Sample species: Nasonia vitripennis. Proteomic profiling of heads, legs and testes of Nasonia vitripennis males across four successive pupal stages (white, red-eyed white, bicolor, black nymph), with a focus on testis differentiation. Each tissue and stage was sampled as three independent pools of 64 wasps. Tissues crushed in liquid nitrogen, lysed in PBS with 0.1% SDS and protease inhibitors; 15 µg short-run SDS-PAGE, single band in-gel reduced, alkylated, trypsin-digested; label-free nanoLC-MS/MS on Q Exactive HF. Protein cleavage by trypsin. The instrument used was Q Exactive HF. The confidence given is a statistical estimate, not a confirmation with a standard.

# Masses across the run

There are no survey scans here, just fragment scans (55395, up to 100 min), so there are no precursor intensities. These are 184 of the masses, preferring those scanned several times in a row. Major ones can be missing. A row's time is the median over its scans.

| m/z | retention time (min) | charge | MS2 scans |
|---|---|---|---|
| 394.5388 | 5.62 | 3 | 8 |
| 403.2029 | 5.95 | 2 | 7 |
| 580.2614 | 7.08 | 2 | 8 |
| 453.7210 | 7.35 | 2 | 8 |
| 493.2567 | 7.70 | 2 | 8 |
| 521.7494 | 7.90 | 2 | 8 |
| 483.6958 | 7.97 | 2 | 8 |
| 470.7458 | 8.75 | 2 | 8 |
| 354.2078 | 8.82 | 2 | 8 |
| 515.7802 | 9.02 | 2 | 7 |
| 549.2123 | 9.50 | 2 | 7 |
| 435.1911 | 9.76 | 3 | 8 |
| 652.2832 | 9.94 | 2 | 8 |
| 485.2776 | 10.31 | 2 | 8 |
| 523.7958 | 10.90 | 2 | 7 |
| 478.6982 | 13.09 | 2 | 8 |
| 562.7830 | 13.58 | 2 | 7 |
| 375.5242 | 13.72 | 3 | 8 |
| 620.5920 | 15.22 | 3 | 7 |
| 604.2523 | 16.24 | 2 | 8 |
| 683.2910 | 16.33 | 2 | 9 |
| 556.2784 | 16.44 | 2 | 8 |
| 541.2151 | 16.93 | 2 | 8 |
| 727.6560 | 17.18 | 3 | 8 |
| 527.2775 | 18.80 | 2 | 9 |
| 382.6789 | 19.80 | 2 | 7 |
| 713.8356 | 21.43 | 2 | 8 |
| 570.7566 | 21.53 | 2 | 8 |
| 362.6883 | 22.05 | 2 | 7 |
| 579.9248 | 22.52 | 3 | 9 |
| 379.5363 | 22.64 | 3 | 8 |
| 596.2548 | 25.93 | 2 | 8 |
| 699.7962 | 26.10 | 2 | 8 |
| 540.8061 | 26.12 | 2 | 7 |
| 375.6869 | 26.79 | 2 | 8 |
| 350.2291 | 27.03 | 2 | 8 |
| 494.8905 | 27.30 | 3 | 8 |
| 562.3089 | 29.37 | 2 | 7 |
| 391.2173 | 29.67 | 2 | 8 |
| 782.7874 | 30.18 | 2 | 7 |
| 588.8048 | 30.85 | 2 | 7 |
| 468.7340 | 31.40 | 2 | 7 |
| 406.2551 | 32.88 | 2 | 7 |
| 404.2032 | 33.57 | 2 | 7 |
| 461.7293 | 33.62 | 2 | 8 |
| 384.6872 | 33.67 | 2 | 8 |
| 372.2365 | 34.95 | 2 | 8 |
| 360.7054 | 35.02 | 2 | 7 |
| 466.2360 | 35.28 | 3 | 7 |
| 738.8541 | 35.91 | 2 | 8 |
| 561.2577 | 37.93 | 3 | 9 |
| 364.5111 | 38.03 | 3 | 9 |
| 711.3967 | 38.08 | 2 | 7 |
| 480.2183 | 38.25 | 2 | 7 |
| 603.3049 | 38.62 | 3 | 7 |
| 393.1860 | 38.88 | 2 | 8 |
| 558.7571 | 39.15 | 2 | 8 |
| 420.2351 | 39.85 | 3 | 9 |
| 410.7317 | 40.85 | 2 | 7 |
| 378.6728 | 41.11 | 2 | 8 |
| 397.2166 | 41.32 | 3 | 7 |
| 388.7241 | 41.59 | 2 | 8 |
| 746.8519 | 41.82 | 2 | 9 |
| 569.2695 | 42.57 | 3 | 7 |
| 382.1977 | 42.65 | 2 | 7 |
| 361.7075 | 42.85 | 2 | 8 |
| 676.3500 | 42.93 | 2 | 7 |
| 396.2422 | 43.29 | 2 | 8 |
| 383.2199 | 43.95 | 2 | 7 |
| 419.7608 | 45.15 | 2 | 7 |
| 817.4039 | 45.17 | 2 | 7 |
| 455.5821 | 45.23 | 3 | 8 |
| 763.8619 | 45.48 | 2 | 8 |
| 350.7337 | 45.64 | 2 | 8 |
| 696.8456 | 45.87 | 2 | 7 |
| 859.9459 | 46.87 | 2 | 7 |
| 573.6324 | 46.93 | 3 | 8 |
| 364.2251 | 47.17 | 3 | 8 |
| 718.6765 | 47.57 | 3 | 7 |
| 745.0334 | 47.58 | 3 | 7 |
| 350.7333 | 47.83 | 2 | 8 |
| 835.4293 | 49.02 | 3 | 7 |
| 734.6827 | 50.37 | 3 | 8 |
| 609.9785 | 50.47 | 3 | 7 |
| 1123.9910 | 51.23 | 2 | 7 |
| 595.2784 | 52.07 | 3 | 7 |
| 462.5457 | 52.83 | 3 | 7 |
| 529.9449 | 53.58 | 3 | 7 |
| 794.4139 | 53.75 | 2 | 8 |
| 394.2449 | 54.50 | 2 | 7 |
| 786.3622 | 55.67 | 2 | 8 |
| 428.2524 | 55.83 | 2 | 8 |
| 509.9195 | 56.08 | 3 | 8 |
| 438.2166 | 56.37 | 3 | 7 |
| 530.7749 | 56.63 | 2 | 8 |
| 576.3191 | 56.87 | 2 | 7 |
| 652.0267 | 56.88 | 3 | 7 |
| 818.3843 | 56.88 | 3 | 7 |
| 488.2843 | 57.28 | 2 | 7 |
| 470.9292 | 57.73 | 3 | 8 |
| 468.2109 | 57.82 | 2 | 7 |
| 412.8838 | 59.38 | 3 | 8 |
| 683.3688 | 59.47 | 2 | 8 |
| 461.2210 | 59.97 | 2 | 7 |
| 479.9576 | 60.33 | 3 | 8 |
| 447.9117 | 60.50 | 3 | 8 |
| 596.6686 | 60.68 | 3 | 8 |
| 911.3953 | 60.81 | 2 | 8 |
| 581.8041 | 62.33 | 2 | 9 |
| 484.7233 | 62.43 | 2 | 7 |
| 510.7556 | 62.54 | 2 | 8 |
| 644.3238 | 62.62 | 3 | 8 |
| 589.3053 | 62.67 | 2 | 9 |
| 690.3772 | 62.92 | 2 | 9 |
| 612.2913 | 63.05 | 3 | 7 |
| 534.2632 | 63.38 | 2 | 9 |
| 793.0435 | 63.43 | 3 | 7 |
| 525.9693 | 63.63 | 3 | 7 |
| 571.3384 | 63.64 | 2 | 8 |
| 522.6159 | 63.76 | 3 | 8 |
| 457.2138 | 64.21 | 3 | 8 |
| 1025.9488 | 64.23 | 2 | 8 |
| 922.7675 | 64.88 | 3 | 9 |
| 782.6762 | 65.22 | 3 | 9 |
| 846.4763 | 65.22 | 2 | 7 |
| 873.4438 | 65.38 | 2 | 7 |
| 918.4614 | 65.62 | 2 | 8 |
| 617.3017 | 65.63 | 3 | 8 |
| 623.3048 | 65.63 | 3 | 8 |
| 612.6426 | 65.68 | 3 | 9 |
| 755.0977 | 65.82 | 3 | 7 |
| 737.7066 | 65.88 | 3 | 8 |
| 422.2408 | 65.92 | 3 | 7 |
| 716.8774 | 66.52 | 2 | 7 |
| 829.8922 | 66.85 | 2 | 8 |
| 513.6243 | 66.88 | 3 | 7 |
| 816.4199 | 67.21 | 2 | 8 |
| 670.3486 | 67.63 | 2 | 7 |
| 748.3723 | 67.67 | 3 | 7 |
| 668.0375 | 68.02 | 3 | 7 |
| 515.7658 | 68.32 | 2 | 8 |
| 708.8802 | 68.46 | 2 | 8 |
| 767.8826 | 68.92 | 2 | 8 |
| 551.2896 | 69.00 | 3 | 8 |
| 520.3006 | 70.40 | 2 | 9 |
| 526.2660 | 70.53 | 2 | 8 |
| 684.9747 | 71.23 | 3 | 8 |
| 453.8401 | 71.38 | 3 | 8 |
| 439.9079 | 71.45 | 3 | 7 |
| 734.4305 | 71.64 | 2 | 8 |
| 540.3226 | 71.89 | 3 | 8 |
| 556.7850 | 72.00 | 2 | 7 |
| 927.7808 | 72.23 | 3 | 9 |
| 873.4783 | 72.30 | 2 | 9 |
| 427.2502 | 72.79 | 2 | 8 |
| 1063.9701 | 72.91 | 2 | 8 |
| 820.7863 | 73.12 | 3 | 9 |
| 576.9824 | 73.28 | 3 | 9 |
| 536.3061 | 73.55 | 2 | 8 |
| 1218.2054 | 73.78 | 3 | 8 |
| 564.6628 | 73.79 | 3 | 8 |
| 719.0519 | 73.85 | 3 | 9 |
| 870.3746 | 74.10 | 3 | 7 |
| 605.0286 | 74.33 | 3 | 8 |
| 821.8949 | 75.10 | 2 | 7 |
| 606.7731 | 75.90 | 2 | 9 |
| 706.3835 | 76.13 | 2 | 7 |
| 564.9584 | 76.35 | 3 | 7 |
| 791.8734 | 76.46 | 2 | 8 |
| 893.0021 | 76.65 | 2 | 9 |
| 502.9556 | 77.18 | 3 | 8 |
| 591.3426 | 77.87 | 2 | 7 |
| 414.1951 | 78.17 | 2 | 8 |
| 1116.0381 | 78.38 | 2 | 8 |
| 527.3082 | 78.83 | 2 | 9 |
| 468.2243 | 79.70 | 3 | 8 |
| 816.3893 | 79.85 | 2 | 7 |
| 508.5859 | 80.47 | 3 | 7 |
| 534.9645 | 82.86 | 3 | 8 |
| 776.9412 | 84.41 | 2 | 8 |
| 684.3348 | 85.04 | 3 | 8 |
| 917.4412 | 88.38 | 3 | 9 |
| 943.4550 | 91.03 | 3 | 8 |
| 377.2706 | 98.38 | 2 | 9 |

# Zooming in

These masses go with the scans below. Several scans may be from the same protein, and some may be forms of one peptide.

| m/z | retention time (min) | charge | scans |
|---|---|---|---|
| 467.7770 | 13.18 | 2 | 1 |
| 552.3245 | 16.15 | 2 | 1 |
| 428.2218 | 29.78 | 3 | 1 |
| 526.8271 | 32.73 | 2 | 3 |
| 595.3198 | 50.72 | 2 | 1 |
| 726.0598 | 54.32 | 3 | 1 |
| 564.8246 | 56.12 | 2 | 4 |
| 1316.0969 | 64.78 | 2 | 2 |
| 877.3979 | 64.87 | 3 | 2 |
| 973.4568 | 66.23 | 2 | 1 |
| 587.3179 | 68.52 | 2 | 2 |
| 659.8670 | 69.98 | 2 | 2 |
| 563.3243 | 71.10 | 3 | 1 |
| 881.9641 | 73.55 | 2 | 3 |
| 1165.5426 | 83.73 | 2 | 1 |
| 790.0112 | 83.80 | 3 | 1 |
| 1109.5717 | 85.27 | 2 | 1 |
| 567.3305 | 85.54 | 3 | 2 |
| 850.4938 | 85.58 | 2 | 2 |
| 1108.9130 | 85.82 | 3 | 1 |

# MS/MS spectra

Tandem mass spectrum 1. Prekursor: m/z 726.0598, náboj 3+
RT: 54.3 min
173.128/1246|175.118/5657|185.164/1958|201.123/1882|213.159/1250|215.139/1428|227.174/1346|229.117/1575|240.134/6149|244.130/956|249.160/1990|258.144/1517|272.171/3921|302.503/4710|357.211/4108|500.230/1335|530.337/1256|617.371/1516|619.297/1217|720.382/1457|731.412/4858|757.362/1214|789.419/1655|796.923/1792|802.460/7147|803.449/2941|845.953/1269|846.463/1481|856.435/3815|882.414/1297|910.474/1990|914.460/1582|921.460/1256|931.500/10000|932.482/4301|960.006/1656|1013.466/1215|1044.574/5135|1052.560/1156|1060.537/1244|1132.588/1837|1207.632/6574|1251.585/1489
Candidate: EKVEVGDVIYIEANSGAVKR 99%
Protein: RuvB-like helicase (A0A7M7QZV2)
Marked peaks:
175.118,y1
530.337,y5
617.371,y6
731.412,y7
802.460,y8
931.500,y9
1044.574,y10
1207.632,y11
845.953,y16^2
910.474,y17^2
960.006,y18^2
258.144,b2
357.211,b3
757.362,b7
856.435,b8
1132.588,b10
914.460,y9-NH3
240.134,b2-H2O
720.382,parent-NH3^3
185.164,int(VI-CO)
201.123,int(VE-CO)
213.159,int(VI)
229.117,int(VE)

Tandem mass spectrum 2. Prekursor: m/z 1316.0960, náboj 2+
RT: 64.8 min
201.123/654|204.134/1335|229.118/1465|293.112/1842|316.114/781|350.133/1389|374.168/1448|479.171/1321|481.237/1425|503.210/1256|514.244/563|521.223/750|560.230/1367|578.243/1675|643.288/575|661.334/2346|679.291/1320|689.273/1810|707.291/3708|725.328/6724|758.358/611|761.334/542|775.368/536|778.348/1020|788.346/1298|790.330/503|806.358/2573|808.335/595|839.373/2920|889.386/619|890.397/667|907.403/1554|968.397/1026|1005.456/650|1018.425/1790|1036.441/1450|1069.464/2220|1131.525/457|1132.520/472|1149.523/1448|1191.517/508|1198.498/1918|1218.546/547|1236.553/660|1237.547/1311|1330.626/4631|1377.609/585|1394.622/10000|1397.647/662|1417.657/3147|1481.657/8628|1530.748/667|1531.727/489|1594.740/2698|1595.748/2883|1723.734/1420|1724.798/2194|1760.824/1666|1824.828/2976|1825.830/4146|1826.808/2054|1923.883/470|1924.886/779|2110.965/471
Candidate: EVYEGEVTELSPVETENPM(ox)GGYGK with an M+1 precursor 98%
Protein: RuvB-like helicase (A0A7M7QZV2)
Marked peaks:
204.134,y2
481.237,y5
725.328,y7
839.373,y8
968.397,y9
1069.464,y10
1198.498,y11
1394.622,y13
1481.657,y14
1594.740,y15
1824.828,y17
1923.883,y18
229.118,b2
521.223,b4
578.243,b5
707.291,b6
806.358,b7
907.403,b8
1036.441,b9
1149.523,b10
1236.553,b11
775.368,y8-CH4SO
1005.456,y10-CH4SO
1330.626,y13-CH4SO
1377.609,y13-NH3
1417.657,y14-CH4SO
1530.748,y15-CH4SO
1760.824,y17-CH4SO
374.168,b3-H2O
503.210,b4-H2O
560.230,b5-H2O
689.273,b6-H2O
788.346,b7-H2O
889.386,b8-H2O
1018.425,b9-H2O
1131.525,b10-H2O
1218.546,b11-H2O
201.123,a2
679.291,a6
293.112,int(YE)
316.114,int(EGE)
350.133,int(YEG)
890.397,b8-H2O M+1
1132.520,b10-H2O M+1
1237.547,b11 M+1
1595.748,y15 M+1
1825.830,y17 M+1
1924.886,y18 M+1

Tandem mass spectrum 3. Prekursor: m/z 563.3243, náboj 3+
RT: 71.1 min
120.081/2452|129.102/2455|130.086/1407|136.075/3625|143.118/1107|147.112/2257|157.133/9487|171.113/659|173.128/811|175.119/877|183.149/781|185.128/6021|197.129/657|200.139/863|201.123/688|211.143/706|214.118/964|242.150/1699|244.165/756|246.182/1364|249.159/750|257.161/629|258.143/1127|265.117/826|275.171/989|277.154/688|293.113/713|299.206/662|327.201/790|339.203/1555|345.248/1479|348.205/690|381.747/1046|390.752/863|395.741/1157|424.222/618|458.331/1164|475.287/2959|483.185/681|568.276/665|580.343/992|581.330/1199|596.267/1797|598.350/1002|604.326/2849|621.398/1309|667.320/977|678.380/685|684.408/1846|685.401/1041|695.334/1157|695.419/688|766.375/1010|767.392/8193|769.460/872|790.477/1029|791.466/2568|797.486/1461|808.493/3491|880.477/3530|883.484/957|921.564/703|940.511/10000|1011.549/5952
Candidate: QLKLDPLIYESLQK 99%
Protein: RuvB-like helicase (A0A7M7QZV2)
Marked peaks:
147.112,y1
275.171,y2
475.287,y4
604.326,y5
767.392,y6
880.477,y7
242.150,b2
598.350,b5
348.205,b6^2
808.493,b7
129.102,y1-H2O
130.086,y1-NH3
257.161,y2-H2O
258.143,y2-NH3
580.343,b5-H2O
581.330,b5-NH3
678.380,b6-NH3
339.203,b6-H2O^2
790.477,b7-H2O
791.466,b7-NH3
395.741,b7-H2O^2
136.075,immonium Y
Probable co-eluting peptide: LAGDFYLVVK, 2+, precursor 562.82. Ions: b2 185.128, y2 246.182, y3 345.248, y4 458.331, y5 621.398, y8 940.511, y9 1011.549

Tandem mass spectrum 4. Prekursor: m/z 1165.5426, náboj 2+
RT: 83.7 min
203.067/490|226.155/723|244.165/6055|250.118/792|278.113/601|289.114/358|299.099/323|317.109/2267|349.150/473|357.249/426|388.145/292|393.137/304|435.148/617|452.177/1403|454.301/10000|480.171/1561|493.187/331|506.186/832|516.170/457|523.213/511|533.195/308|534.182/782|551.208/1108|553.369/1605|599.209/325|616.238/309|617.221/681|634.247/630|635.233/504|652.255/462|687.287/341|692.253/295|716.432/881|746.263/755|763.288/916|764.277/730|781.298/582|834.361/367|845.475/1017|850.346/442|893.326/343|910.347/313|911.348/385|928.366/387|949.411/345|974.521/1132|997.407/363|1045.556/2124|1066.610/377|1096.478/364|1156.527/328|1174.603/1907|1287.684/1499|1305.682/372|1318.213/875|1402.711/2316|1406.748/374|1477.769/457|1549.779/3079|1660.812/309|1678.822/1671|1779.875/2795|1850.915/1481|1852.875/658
Candidate: SDNYATEFDLEAEEYVPLPK 99%
Protein: RuvB-like helicase (A0A7M7QZV2)
Marked peaks:
244.165,y2
357.249,y3
454.301,y4
553.369,y5
716.432,y6
845.475,y7
974.521,y8
1045.556,y9
1174.603,y10
1287.684,y11
1402.711,y12
1549.779,y13
1678.822,y14
1779.875,y15
1850.915,y16
203.067,b2
317.109,b3
480.171,b4
551.208,b5
652.255,b6
781.298,b7
928.366,b8
226.155,y2-H2O
1660.812,y14-H2O
299.099,b3-H2O
533.195,b5-H2O
534.182,b5-NH3
634.247,b6-H2O
635.233,b6-NH3
763.288,b7-H2O
764.277,b7-NH3
910.347,b8-H2O
911.348,b8-NH3
289.114,a3
452.177,a4
523.213,a5
1156.527,parent-H2O^2
250.118,int(NY-CO)
278.113,int(NY)
349.150,int(NYA)
393.137,int(DNY)

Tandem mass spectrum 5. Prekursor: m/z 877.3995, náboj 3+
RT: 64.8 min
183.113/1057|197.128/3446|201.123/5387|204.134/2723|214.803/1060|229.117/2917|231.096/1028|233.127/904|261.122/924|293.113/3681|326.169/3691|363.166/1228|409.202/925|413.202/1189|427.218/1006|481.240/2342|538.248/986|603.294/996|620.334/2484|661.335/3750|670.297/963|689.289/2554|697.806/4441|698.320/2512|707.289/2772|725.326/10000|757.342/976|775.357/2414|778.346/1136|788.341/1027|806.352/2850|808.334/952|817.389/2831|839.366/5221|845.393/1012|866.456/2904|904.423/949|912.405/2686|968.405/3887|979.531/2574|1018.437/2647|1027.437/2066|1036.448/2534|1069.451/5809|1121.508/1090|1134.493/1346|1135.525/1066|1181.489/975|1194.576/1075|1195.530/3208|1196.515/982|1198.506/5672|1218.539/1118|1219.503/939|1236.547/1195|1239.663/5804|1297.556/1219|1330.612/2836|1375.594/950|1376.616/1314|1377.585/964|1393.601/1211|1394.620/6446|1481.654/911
Candidate: EVYEGEVTELSPVETENPM(ox)GGYGK 99%
Protein: RuvB-like helicase (A0A7M7QZV2)
Marked peaks:
204.134,y2
481.240,y5
725.326,y7
363.166,y7^2
839.366,y8
968.405,y9
1069.451,y10
1198.506,y11
1297.556,y12
1394.620,y13
697.806,y13^2
1481.654,y14
229.117,b2
707.289,b6
806.352,b7
1036.448,b9
1236.547,b11
1181.489,y11-NH3
1376.616,y13-H2O
1377.585,y13-NH3
904.423,y17-NH3^2
689.289,b6-H2O
788.341,b7-H2O
1018.437,b9-H2O
1218.539,b11-H2O
201.123,a2
197.128,int(PV)
231.096,int(TE)
293.113,int(YE)
326.169,int(PVE)
413.202,int(SPVE)
427.218,int(ELSP)
670.297,int(PVETEN)

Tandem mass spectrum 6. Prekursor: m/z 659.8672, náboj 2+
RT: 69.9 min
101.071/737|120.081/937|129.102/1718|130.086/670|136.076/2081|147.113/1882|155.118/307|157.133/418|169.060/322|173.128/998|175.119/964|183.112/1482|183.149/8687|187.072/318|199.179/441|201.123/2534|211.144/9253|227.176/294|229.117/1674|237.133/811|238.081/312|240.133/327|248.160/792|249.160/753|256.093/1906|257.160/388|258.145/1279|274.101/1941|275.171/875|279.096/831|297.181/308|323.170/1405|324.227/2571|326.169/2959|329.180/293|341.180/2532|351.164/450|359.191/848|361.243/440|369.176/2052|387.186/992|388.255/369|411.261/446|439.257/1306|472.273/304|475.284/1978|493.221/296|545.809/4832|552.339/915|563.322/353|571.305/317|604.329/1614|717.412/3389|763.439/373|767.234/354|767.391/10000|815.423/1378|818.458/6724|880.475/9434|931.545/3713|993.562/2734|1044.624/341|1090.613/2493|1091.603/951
Against scan 3, the neutral mass is about 369.23 Da lighter. The peaks in common include that scan's y1, y2, y4, y5, y6 and y7. Moved by the same mass: scan 3's b5 to 229.117 (b2 here), b7 to 439.257 (b4 here).
Candidate: LDPLIYESLQK 99%
Protein: RuvB-like helicase (A0A7M7QZV2)
Marked peaks:
147.113,y1
275.171,y2
388.255,y3
475.284,y4
604.329,y5
767.391,y6
880.475,y7
993.562,y8
1090.613,y9
545.809,y9^2
229.117,b2
326.169,b3
439.257,b4
552.339,b5
129.102,y1-H2O
130.086,y1-NH3
257.160,y2-H2O
258.145,y2-NH3
201.123,a2
411.261,a4
183.149,int(PL-CO)
199.179,int(LI-CO)
211.144,int(PL)
227.176,int(LI)
324.227,int(PLI)
329.180,int(SLQ)
101.071,immonium Q
136.076,immonium Y

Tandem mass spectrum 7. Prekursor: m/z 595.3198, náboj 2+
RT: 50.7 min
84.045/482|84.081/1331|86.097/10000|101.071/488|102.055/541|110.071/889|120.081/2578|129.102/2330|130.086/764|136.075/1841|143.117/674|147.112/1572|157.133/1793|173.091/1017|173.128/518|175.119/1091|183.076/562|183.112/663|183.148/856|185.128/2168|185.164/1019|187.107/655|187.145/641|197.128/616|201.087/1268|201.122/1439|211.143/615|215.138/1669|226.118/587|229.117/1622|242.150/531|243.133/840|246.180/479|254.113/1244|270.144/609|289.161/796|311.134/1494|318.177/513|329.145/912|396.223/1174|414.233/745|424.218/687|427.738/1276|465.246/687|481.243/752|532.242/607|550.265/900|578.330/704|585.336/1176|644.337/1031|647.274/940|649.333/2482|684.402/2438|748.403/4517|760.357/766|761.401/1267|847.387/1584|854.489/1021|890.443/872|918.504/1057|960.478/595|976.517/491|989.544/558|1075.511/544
Candidate: EAAGIVVDM(ox)IR 90%
Protein: RuvB-like helicase (A0A7M7QZV2)
Marked peaks:
175.119,y1
550.265,y4
649.333,y5
748.403,y6
918.504,y8
989.544,y9
201.087,b2
329.145,b4
585.336,y5-CH4SO
684.402,y6-CH4SO
183.076,b2-H2O
254.113,b3-H2O
311.134,b4-H2O
424.218,b5-H2O
102.055,a1
173.091,a2
242.150,int(AGI)
84.045,immonium E-H2O
86.097,immonium L/I
Probable co-eluting peptide: IDLSLDQDNR, 2+, precursor 594.80. Ions: b2 229.117, y2 289.161, y5 647.274, y6 760.357, y7 847.387, y8 960.478

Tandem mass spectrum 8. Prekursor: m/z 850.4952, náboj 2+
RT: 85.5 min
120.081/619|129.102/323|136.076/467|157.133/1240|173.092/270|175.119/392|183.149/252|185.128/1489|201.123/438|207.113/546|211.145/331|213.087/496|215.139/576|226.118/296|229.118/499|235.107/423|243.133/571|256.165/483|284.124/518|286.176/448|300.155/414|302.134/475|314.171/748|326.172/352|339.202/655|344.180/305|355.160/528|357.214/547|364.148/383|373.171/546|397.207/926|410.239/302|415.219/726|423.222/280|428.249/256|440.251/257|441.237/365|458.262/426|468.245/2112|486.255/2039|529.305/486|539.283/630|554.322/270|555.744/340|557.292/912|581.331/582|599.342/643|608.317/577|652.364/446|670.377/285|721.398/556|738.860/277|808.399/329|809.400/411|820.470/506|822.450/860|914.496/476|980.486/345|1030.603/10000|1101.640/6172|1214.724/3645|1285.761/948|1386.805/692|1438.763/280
Candidate: ALETAIAPIVIFATNR 99%
Protein: RuvB-like helicase (A0A7M7QZV2)
Marked peaks:
175.119,y1
608.317,y5
721.398,y6
820.470,y7
1030.603,y9
1101.640,y10
1214.724,y11
1285.761,y12
1386.805,y13
185.128,b2
314.171,b3
415.219,b4
486.255,b5
599.342,b6
670.377,b7
397.207,b4-H2O
468.245,b5-H2O
581.331,b6-H2O
652.364,b7-H2O
157.133,a2
286.176,a3
458.262,a5
173.092,int(TA)
183.149,int(PI-CO)
211.145,int(PI)
215.139,int(LE-CO)
243.133,int(LE)
256.165,int(AIA)
284.124,int(ETA-H2O)
302.134,int(ETA)
326.172,int(LET-H2O)
344.180,int(LET)
357.214,int(TAIA)
120.081,immonium F

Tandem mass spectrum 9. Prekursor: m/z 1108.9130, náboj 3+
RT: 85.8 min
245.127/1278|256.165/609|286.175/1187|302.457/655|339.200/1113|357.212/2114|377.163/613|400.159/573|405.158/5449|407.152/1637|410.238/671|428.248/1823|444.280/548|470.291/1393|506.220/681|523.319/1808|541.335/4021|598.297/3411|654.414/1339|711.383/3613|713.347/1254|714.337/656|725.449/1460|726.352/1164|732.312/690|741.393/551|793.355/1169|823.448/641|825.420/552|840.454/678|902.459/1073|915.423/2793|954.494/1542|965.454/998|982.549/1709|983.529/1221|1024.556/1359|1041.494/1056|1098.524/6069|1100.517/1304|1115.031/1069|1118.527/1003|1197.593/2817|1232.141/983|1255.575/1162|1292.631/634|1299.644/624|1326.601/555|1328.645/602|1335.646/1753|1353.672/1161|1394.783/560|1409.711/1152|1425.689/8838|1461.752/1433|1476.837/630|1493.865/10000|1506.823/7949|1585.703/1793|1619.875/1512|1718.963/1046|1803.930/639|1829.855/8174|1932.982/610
Candidate: TAIALAIAQELGNKVPFC(cam)PMVGSEVYSSEIK with an M+2 precursor 90% / TAIALAIAQELGN(deam)KVPFC(cam)PMVGSEVYSSEIK with an M+1 precursor 10%
Either deamidation, or the instrument picked a heavier isotope.
Protein: RuvB-like helicase (A0A7M7QZV2)
Marked peaks (top candidate):
726.352,y6
825.420,y7
954.494,y8
1041.494,y9
1098.524,y10
1197.593,y11
1328.645,y12
1425.689,y13
713.347,y13^2
1585.703,y14
793.355,y14^2
1829.855,y16
915.423,y16^2
1299.644,y23^2
286.175,b3
357.212,b4
470.291,b5
541.335,b6
654.414,b7
725.449,b8
982.549,b10
1394.783,b14
1493.865,b15
339.200,b4-H2O
523.319,b6-H2O
1476.837,b15-NH3
245.127,int(PF)
256.165,int(AIA)
405.158,int(PFC(cam))
732.312,int(PFC(cam)PMV)

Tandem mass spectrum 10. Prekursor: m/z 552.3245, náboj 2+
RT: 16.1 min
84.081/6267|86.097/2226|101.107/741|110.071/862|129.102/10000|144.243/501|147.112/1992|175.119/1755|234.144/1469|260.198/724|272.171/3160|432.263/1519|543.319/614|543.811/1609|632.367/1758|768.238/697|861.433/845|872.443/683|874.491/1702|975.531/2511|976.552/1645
Candidate: KTEITDKLR 90%
Protein: RuvB-like helicase (A0A7M7QZV2)
Marked peaks:
175.119,y1
632.367,y5
874.491,y7
975.531,y8
101.107,a1
543.319,parent-H2O^2
543.811,parent-NH3^2
84.081,immonium K-NH3
86.097,immonium L/I

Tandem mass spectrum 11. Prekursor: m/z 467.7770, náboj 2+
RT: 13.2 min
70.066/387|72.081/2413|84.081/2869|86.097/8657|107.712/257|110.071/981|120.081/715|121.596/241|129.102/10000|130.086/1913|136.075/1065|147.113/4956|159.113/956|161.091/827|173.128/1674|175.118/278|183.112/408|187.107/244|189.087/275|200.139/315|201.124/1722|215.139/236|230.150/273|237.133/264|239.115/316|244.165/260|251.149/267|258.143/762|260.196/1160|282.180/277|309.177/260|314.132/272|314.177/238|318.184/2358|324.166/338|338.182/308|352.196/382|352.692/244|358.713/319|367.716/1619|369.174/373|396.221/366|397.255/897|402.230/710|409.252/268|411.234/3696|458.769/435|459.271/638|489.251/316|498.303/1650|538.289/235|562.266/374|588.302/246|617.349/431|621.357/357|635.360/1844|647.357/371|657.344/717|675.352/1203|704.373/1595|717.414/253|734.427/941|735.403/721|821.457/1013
Candidate: ISVHTHIK 99%
Protein: RuvB-like helicase (A0A7M7QZV2)
Marked peaks:
147.113,y1
260.196,y2
397.255,y3
498.303,y4
635.360,y5
318.184,y5^2
734.427,y6
367.716,y6^2
821.457,y7
411.234,y7^2
201.124,b2
538.289,b5
675.352,b6
338.182,b6^2
129.102,y1-H2O
130.086,y1-NH3
617.349,y5-H2O
309.177,y5-H2O^2
717.414,y6-NH3
358.713,y6-H2O^2
402.230,y7-H2O^2
183.112,b2-H2O
282.180,b3-H2O
657.344,b6-H2O
173.128,a2
647.357,a6
458.769,parent-H2O^2
159.113,int(SV-CO)
187.107,int(SV)
237.133,int(VH)
239.115,int(HT)
251.149,int(HI)
324.166,int(SVH)
352.196,int(THI)
72.081,immonium V
84.081,immonium K-NH3
86.097,immonium L/I
110.071,immonium H

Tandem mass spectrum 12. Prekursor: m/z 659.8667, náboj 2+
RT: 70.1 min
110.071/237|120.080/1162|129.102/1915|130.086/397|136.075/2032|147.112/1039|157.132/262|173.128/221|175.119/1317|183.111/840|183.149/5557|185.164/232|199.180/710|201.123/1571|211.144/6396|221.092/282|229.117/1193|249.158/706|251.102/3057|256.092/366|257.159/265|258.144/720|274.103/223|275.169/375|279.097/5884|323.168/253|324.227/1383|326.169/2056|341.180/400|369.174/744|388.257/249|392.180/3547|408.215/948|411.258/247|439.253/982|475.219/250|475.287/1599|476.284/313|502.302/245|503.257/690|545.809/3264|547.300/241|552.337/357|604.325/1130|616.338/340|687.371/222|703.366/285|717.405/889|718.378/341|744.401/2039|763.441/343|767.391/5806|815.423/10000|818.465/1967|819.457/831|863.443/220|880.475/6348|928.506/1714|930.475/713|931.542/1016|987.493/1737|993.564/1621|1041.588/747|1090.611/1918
Same precursor as scan 6 and at about the same time. Recurring here: that scan's y3, y4, y5, y6, y7, y8, y9 and y9^2.
Candidate: LDPLIYESLQK 99%
Protein: RuvB-like helicase (A0A7M7QZV2)
Marked peaks:
147.112,y1
275.169,y2
388.257,y3
475.287,y4
604.325,y5
767.391,y6
880.475,y7
993.564,y8
1090.611,y9
545.809,y9^2
229.117,b2
326.169,b3
439.253,b4
552.337,b5
129.102,y1-H2O
130.086,y1-NH3
257.159,y2-H2O
258.144,y2-NH3
863.443,y7-NH3
201.123,a2
411.258,a4
324.227,int(PLI)
703.366,int(PLIYES)
136.075,immonium Y

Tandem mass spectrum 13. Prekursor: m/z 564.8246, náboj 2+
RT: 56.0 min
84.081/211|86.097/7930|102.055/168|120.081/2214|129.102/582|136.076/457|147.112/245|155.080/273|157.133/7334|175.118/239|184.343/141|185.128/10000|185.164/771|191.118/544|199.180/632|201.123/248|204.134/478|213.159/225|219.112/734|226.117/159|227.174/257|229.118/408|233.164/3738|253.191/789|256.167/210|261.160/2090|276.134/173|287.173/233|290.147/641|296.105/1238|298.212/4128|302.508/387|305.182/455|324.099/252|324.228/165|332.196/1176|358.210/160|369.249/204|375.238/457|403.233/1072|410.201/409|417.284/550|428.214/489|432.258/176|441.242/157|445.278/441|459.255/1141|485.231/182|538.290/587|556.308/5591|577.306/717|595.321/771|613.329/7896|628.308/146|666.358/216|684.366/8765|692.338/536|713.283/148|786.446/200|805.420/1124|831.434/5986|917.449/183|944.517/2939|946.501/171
Candidate: AILFAGPPGTGK 99%
Protein: RuvB-like helicase (A0A7M7QZV2)
Marked peaks:
147.112,y1
204.134,y2
305.182,y3
459.255,y5
556.308,y6
613.329,y7
684.366,y8
831.434,y9
944.517,y10
185.128,b2
298.212,b3
445.278,b4
129.102,y1-H2O
287.173,y3-H2O
441.242,y5-H2O
595.321,y7-H2O
666.358,y8-H2O
157.133,a2
417.284,a4
155.080,int(GP)
191.118,int(FA-CO)
199.180,int(IL-CO)
219.112,int(FA)
226.117,int(AGP)
227.174,int(IL)
233.164,int(LF-CO)
261.160,int(LF)
276.134,int(FAG)
332.196,int(LFA)
410.201,int(PPGTG)
84.081,immonium K-NH3
86.097,immonium L/I
120.081,immonium F

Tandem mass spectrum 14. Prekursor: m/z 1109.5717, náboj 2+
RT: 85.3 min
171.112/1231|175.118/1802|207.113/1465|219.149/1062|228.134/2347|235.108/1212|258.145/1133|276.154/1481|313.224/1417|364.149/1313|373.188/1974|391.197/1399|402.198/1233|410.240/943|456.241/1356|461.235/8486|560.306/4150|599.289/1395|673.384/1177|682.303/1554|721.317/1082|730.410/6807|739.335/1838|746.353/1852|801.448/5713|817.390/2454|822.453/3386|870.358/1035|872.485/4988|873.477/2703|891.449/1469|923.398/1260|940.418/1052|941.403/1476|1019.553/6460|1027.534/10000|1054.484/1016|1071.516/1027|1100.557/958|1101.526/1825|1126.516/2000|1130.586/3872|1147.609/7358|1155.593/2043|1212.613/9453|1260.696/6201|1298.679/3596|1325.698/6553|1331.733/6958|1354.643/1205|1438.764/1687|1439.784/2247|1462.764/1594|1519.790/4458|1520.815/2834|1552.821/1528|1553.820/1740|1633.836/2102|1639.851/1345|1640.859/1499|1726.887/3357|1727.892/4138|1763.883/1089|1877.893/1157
Candidate: GLGLDENGMAIQFAAGLVGQEK 90%
Protein: RuvB-like helicase (A0A7M7QZV2)
Marked peaks:
276.154,y2
461.235,y4
560.306,y5
673.384,y6
730.410,y7
801.448,y8
872.485,y9
1019.553,y10
1147.609,y11
1260.696,y12
1331.733,y13
1462.764,y14
1519.790,y15
1633.836,y16
1877.893,y18
171.112,b2
228.134,b3
456.241,b5
1071.516,b11
258.145,y2-H2O
1130.586,y11-NH3
682.303,b7-NH3
739.335,b8-NH3
870.358,b9-NH3
940.418,b10-H2O
941.403,b10-NH3
1054.484,b11-NH3
1100.557,parent-H2O^2
373.188,int(GMAI)

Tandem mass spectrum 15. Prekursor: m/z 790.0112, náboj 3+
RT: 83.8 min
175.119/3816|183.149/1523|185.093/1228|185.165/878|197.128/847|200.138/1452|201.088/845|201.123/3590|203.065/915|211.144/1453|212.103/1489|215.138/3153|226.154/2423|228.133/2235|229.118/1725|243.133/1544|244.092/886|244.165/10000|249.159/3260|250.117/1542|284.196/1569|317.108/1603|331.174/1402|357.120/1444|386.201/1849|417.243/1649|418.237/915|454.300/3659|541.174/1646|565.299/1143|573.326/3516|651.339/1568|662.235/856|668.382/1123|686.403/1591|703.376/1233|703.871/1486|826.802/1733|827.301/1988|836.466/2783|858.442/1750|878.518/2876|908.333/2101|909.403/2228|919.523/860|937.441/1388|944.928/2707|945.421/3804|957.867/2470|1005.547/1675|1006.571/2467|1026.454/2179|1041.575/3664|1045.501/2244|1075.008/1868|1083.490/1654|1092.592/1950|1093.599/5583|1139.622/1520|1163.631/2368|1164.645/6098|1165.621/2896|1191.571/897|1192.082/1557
Candidate: SDNYATEFDLEAEEYVPLPK + a calcium ion in place of two protons (+37.947 Da) (site open) 40% / another sequence or form 60%
Protein: RuvB-like helicase (A0A7M7QZV2), if the peptide is right
Marked peaks:
244.165,y2
454.300,y4
909.403,y15^2
944.928,y16^2
1026.454,y17^2
203.065,b2
317.108,b3
226.154,y2-H2O

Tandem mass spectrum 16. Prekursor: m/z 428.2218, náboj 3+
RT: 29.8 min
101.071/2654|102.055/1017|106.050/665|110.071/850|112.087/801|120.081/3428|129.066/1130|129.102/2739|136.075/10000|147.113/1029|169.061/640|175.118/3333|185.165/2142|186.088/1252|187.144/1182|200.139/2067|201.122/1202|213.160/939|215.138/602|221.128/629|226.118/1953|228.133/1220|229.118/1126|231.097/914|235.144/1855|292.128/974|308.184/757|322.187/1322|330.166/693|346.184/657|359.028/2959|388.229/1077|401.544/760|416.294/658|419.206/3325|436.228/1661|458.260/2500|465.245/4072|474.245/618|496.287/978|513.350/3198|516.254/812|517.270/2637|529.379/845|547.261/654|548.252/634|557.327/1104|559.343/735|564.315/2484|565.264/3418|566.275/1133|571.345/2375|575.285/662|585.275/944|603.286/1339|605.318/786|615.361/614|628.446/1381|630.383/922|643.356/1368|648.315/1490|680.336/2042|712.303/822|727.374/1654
Candidate: KTEVLM(ox)ENFR 99%
Protein: RuvB-like helicase (A0A7M7QZV2)
Marked peaks:
175.118,y1
322.187,y2
436.228,y3
565.264,y4
712.303,y5
458.260,b4
571.345,b5
419.206,y3-NH3
547.261,y4-H2O
548.252,y4-NH3
330.166,int(TEV)
102.055,immonium E
112.087,immonium R-NH3
120.081,immonium F

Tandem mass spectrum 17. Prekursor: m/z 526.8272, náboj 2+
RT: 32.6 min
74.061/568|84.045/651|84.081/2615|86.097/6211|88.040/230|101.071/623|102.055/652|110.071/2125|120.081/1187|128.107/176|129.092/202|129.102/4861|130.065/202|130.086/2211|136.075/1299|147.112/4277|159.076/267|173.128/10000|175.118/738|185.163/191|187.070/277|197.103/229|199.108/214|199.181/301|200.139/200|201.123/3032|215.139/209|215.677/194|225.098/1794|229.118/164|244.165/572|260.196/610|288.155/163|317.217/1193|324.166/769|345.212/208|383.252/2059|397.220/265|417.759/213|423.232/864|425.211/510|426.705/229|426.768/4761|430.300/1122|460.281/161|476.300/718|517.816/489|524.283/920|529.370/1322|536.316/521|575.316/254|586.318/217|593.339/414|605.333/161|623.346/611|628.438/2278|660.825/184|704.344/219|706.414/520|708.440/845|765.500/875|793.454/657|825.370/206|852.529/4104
Candidate: TVSHVVIGLK 99%
Protein: RuvB-like helicase (A0A7M7QZV2)
Marked peaks:
147.112,y1
260.196,y2
317.217,y3
430.300,y4
529.370,y5
628.438,y6
765.500,y7
383.252,y7^2
852.529,y8
426.768,y8^2
476.300,y9^2
201.123,b2
288.155,b3
425.211,b4
524.283,b5
623.346,b6
793.454,b8
129.102,y1-H2O
130.086,y1-NH3
417.759,y8-H2O^2
605.333,b6-H2O
74.061,a1
173.128,a2
397.220,a4
517.816,parent-H2O^2
197.103,int(SH-CO)
225.098,int(SH)
324.166,int(VSH)
423.232,int(VSHV)
84.081,immonium K-NH3
86.097,immonium L/I
110.071,immonium H

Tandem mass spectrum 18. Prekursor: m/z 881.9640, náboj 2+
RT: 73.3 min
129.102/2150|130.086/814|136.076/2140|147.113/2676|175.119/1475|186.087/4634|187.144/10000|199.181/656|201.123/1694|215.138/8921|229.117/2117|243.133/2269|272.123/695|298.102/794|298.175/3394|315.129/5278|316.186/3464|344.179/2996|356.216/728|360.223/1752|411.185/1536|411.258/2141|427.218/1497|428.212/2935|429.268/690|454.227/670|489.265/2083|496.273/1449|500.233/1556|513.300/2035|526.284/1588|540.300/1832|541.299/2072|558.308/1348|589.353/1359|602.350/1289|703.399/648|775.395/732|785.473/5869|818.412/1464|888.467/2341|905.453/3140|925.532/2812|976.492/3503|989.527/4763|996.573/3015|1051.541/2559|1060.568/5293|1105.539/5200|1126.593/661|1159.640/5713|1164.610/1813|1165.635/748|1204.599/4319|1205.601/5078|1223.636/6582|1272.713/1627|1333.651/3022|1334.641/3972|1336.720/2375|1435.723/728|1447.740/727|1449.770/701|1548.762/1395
Candidate: VEVGDVIYIEANSGAVK 90%
Protein: RuvB-like helicase (A0A7M7QZV2)
Marked peaks:
147.113,y1
775.395,y8
888.467,y9
1051.541,y10
526.284,y10^2
1164.610,y11
1435.723,y14
229.117,b2
500.233,b5
129.102,y1-H2O
130.086,y1-NH3
201.123,a2
136.076,immonium Y
Probable co-eluting peptide: TITLEVEASDTIENVK, 2+, precursor 881.46. Ions: b2 215.138, b3 316.186, y3 360.223, b4 429.268, y4 489.265, b5 558.308, y5 602.350, y6 703.399, y8 905.453, y9 976.492, y10 1105.539, y11 1204.599, y12 1333.651

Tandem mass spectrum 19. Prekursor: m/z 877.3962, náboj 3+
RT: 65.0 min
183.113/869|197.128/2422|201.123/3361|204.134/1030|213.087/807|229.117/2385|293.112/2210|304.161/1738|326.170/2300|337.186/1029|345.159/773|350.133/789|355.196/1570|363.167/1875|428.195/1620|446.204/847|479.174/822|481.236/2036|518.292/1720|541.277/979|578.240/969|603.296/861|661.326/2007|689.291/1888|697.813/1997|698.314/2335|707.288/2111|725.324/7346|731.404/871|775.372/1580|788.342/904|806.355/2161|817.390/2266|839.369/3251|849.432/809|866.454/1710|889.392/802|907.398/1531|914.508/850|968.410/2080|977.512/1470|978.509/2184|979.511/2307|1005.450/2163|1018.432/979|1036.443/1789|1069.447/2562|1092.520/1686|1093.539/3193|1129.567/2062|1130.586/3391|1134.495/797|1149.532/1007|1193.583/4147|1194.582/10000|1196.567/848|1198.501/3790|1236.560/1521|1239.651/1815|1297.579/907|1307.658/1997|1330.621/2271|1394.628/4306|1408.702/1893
Same precursor as scan 5 and at about the same time. Recurring here: scan 5's y7^2, y8, y9, y10, y11, y12, y13 and y13^2.
Candidate: EVYEGEVTELSPVETENPM(ox)GGYGK 98%
Protein: RuvB-like helicase (A0A7M7QZV2)
Marked peaks:
204.134,y2
481.236,y5
725.324,y7
363.167,y7^2
839.369,y8
968.410,y9
1069.447,y10
1198.501,y11
1297.579,y12
1394.628,y13
697.813,y13^2
229.117,b2
578.240,b5
707.288,b6
806.355,b7
907.398,b8
1036.443,b9
1149.532,b10
1236.560,b11
661.326,y7-CH4SO
775.372,y8-CH4SO
1134.495,y11-CH4SO
1330.621,y13-CH4SO
788.342,b7-H2O
889.392,b8-H2O
1018.432,b9-H2O
201.123,a2
197.128,int(PV)
293.112,int(YE)
326.170,int(PVE)
350.133,int(YEG)
479.174,int(YEGE)
698.314,y13^2 M+1

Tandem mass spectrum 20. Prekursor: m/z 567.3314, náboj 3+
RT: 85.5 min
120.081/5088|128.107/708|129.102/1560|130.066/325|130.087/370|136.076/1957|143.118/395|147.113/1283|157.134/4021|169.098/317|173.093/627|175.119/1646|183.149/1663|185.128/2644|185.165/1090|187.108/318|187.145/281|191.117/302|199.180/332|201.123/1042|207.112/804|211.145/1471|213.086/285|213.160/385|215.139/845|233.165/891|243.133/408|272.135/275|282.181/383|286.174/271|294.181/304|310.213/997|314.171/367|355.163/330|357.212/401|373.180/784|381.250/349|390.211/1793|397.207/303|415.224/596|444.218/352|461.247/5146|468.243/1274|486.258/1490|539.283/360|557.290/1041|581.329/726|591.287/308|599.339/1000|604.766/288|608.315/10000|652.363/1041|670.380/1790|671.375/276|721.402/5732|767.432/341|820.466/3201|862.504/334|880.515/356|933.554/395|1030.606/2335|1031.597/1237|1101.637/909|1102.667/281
The same neutral mass as scan 8, in a different charge state and at about the same time. Recurring here: scan 8's b6, b7, y1, y5, y6, y7, y9 and y10.
Candidate: ALETAIAPIVIFATNR 99%
Protein: RuvB-like helicase (A0A7M7QZV2)
Marked peaks:
175.119,y1
390.211,y3
461.247,y4
608.315,y5
721.402,y6
820.466,y7
933.554,y8
1030.606,y9
1101.637,y10
185.128,b2
314.171,b3
415.224,b4
486.258,b5
599.339,b6
670.380,b7
767.432,b8
880.515,b9
272.135,y2-NH3
373.180,y3-NH3
444.218,y4-NH3
591.287,y5-NH3
397.207,b4-H2O
468.243,b5-H2O
581.329,b6-H2O
652.363,b7-H2O
862.504,b9-H2O
157.134,a2
286.174,a3
169.098,int(AP)
173.093,int(TA)
183.149,int(PI-CO)
185.165,int(IV-CO)
211.145,int(PI)
213.160,int(IV)
215.139,int(LE-CO)
243.133,int(LE)
282.181,int(IAP)
310.213,int(PIV)
357.212,int(TAIA)
381.250,int(APIV)
120.081,immonium F

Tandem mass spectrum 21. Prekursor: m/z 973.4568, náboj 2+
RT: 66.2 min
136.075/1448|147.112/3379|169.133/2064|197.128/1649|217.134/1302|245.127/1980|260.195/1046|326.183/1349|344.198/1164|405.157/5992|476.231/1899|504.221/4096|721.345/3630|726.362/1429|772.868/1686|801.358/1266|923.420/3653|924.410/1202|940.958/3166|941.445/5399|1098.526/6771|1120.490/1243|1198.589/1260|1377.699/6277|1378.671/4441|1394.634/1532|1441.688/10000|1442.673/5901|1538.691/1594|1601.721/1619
Candidate: VPFC(cam)PM(ox)VGSEVYSSEIK with an M+1 precursor 98%
Protein: RuvB-like helicase (A0A7M7QZV2)
Marked peaks:
147.112,y1
260.195,y2
726.362,y6
1098.526,y10
1441.688,y13
721.345,y13^2
1601.721,y14
801.358,y14^2
923.420,y16^2
197.128,b2
344.198,b3
504.221,b4
1120.490,b10
326.183,b3-H2O
169.133,a2
476.231,a4
940.958,parent-CH4SO^2
217.134,int(PF-CO)
245.127,int(PF)
405.157,int(PFC(cam))
136.075,immonium Y

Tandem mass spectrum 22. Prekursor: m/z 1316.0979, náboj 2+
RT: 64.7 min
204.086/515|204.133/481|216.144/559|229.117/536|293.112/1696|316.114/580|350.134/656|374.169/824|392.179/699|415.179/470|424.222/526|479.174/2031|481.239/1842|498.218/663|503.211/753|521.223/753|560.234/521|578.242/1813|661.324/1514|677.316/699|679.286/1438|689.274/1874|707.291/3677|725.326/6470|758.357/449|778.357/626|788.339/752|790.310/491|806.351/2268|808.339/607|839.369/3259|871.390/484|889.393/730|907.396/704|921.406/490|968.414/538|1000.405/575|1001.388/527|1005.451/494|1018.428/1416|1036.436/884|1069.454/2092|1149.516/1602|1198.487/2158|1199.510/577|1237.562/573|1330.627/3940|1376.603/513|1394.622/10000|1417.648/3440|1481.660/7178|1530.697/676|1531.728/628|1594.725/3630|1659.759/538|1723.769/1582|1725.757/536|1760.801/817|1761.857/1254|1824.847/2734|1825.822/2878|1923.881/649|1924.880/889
Candidate: EVYEGEVTELSPVETENPM(ox)GGYGK with an M+1 precursor 98%
Protein: RuvB-like helicase (A0A7M7QZV2)
Marked peaks:
204.133,y2
424.222,y4
481.239,y5
725.326,y7
839.369,y8
968.414,y9
1069.454,y10
1198.487,y11
1394.622,y13
1481.660,y14
1594.725,y15
1723.769,y16
1824.847,y17
1923.881,y18
229.117,b2
392.179,b3
521.223,b4
578.242,b5
707.291,b6
806.351,b7
907.396,b8
1036.436,b9
1149.516,b10
661.324,y7-CH4SO
1330.627,y13-CH4SO
1376.603,y13-H2O
1417.648,y14-CH4SO
374.169,b3-H2O
503.211,b4-H2O
560.234,b5-H2O
689.274,b6-H2O
788.339,b7-H2O
889.393,b8-H2O
1018.428,b9-H2O
679.286,a6
778.357,a7
293.112,int(YE)
316.114,int(EGE)
350.134,int(YEG)
415.179,int(EGEV)
479.174,int(YEGE)
1924.880,y18 M+1

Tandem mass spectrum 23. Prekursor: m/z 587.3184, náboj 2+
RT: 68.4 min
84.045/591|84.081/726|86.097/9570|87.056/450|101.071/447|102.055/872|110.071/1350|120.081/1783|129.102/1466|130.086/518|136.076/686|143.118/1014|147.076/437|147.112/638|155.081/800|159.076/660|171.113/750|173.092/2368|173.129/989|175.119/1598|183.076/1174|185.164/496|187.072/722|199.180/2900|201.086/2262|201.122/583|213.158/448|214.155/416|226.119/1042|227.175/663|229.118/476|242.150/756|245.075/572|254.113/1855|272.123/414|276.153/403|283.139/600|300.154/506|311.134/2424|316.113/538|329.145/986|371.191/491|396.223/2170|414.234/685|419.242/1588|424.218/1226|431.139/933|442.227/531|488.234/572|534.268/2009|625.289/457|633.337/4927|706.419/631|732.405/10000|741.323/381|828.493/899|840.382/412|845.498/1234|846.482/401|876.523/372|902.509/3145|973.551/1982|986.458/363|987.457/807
Compared with scan 7, the neutral mass is about 16.00 Da lighter. The peaks in common include that scan's b2, b4 and y1. Shifted by that mass: that scan's y4 to 534.268, y5 to 633.337, y6 to 732.405, y8 to 902.509, y9 to 973.551.
Candidate: EAAGIVVDMIR 99%
Protein: RuvB-like helicase (A0A7M7QZV2)
Marked peaks:
175.119,y1
419.242,y3
534.268,y4
633.337,y5
732.405,y6
902.509,y8
973.551,y9
201.086,b2
272.123,b3
329.145,b4
442.227,b5
183.076,b2-H2O
254.113,b3-H2O
311.134,b4-H2O
424.218,b5-H2O
102.055,a1
173.092,a2
414.234,a5
143.118,int(GI-CO)
171.113,int(GI)
185.164,int(IV-CO)
213.158,int(IV)
242.150,int(AGI)
84.045,immonium E-H2O
86.097,immonium L/I

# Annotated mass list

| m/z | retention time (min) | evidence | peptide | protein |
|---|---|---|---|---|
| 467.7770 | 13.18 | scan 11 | ISVHTHIK | RuvB-like helicase (A0A7M7QZV2) |
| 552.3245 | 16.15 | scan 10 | KTEITDKLR | RuvB-like helicase (A0A7M7QZV2) |
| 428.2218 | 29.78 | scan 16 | KTEVLM(ox)ENFR | RuvB-like helicase (A0A7M7QZV2) |
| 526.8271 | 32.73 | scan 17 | TVSHVVIGLK | RuvB-like helicase (A0A7M7QZV2) |
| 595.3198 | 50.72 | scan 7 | EAAGIVVDM(ox)IR | RuvB-like helicase (A0A7M7QZV2) |
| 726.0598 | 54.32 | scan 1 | EKVEVGDVIYIEANSGAVKR | RuvB-like helicase (A0A7M7QZV2) |
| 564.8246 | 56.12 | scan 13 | AILFAGPPGTGK | RuvB-like helicase (A0A7M7QZV2) |
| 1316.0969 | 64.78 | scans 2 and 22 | EVYEGEVTELSPVETENPM(ox)GGYGK with an M+1 precursor | RuvB-like helicase (A0A7M7QZV2) |
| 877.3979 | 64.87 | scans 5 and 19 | EVYEGEVTELSPVETENPM(ox)GGYGK | RuvB-like helicase (A0A7M7QZV2) |
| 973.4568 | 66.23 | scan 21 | VPFC(cam)PM(ox)VGSEVYSSEIK with an M+1 precursor | RuvB-like helicase (A0A7M7QZV2) |
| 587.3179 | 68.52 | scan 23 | EAAGIVVDMIR | RuvB-like helicase (A0A7M7QZV2) |
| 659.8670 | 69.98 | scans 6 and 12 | LDPLIYESLQK | RuvB-like helicase (A0A7M7QZV2) |
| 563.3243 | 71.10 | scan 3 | QLKLDPLIYESLQK | RuvB-like helicase (A0A7M7QZV2) |
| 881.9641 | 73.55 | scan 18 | VEVGDVIYIEANSGAVK | RuvB-like helicase (A0A7M7QZV2) |
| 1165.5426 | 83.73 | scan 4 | SDNYATEFDLEAEEYVPLPK | RuvB-like helicase (A0A7M7QZV2) |
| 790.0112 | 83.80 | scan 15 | SDNYATEFDLEAEEYVPLPK plus a calcium ion in place of two protons (+37.947 Da), site not determined (only a guess) | RuvB-like helicase (A0A7M7QZV2), if the peptide is right |
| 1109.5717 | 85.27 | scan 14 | GLGLDENGMAIQFAAGLVGQEK | RuvB-like helicase (A0A7M7QZV2) |
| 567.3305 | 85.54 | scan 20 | ALETAIAPIVIFATNR | RuvB-like helicase (A0A7M7QZV2) |
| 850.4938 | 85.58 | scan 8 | ALETAIAPIVIFATNR | RuvB-like helicase (A0A7M7QZV2) |
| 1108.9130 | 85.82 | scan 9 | TAIALAIAQELGNKVPFC(cam)PMVGSEVYSSEIK with an M+2 precursor | RuvB-like helicase (A0A7M7QZV2) |

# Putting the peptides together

- Scans 1, 2, 3, 4, 5, 6, 7, 8, 9, 10, 11, 12, 13, 14, 16, 17, 18, 19, 20, 21, 22 and 23: 16 peptides of RuvB-like helicase (A0A7M7QZV2). These scans cover residues 15-44, 47-57, 65-117, 129-162, 169-202, 206-225, 268-276 and 318-333 of its 456 residues. Scan 15 may belong here too.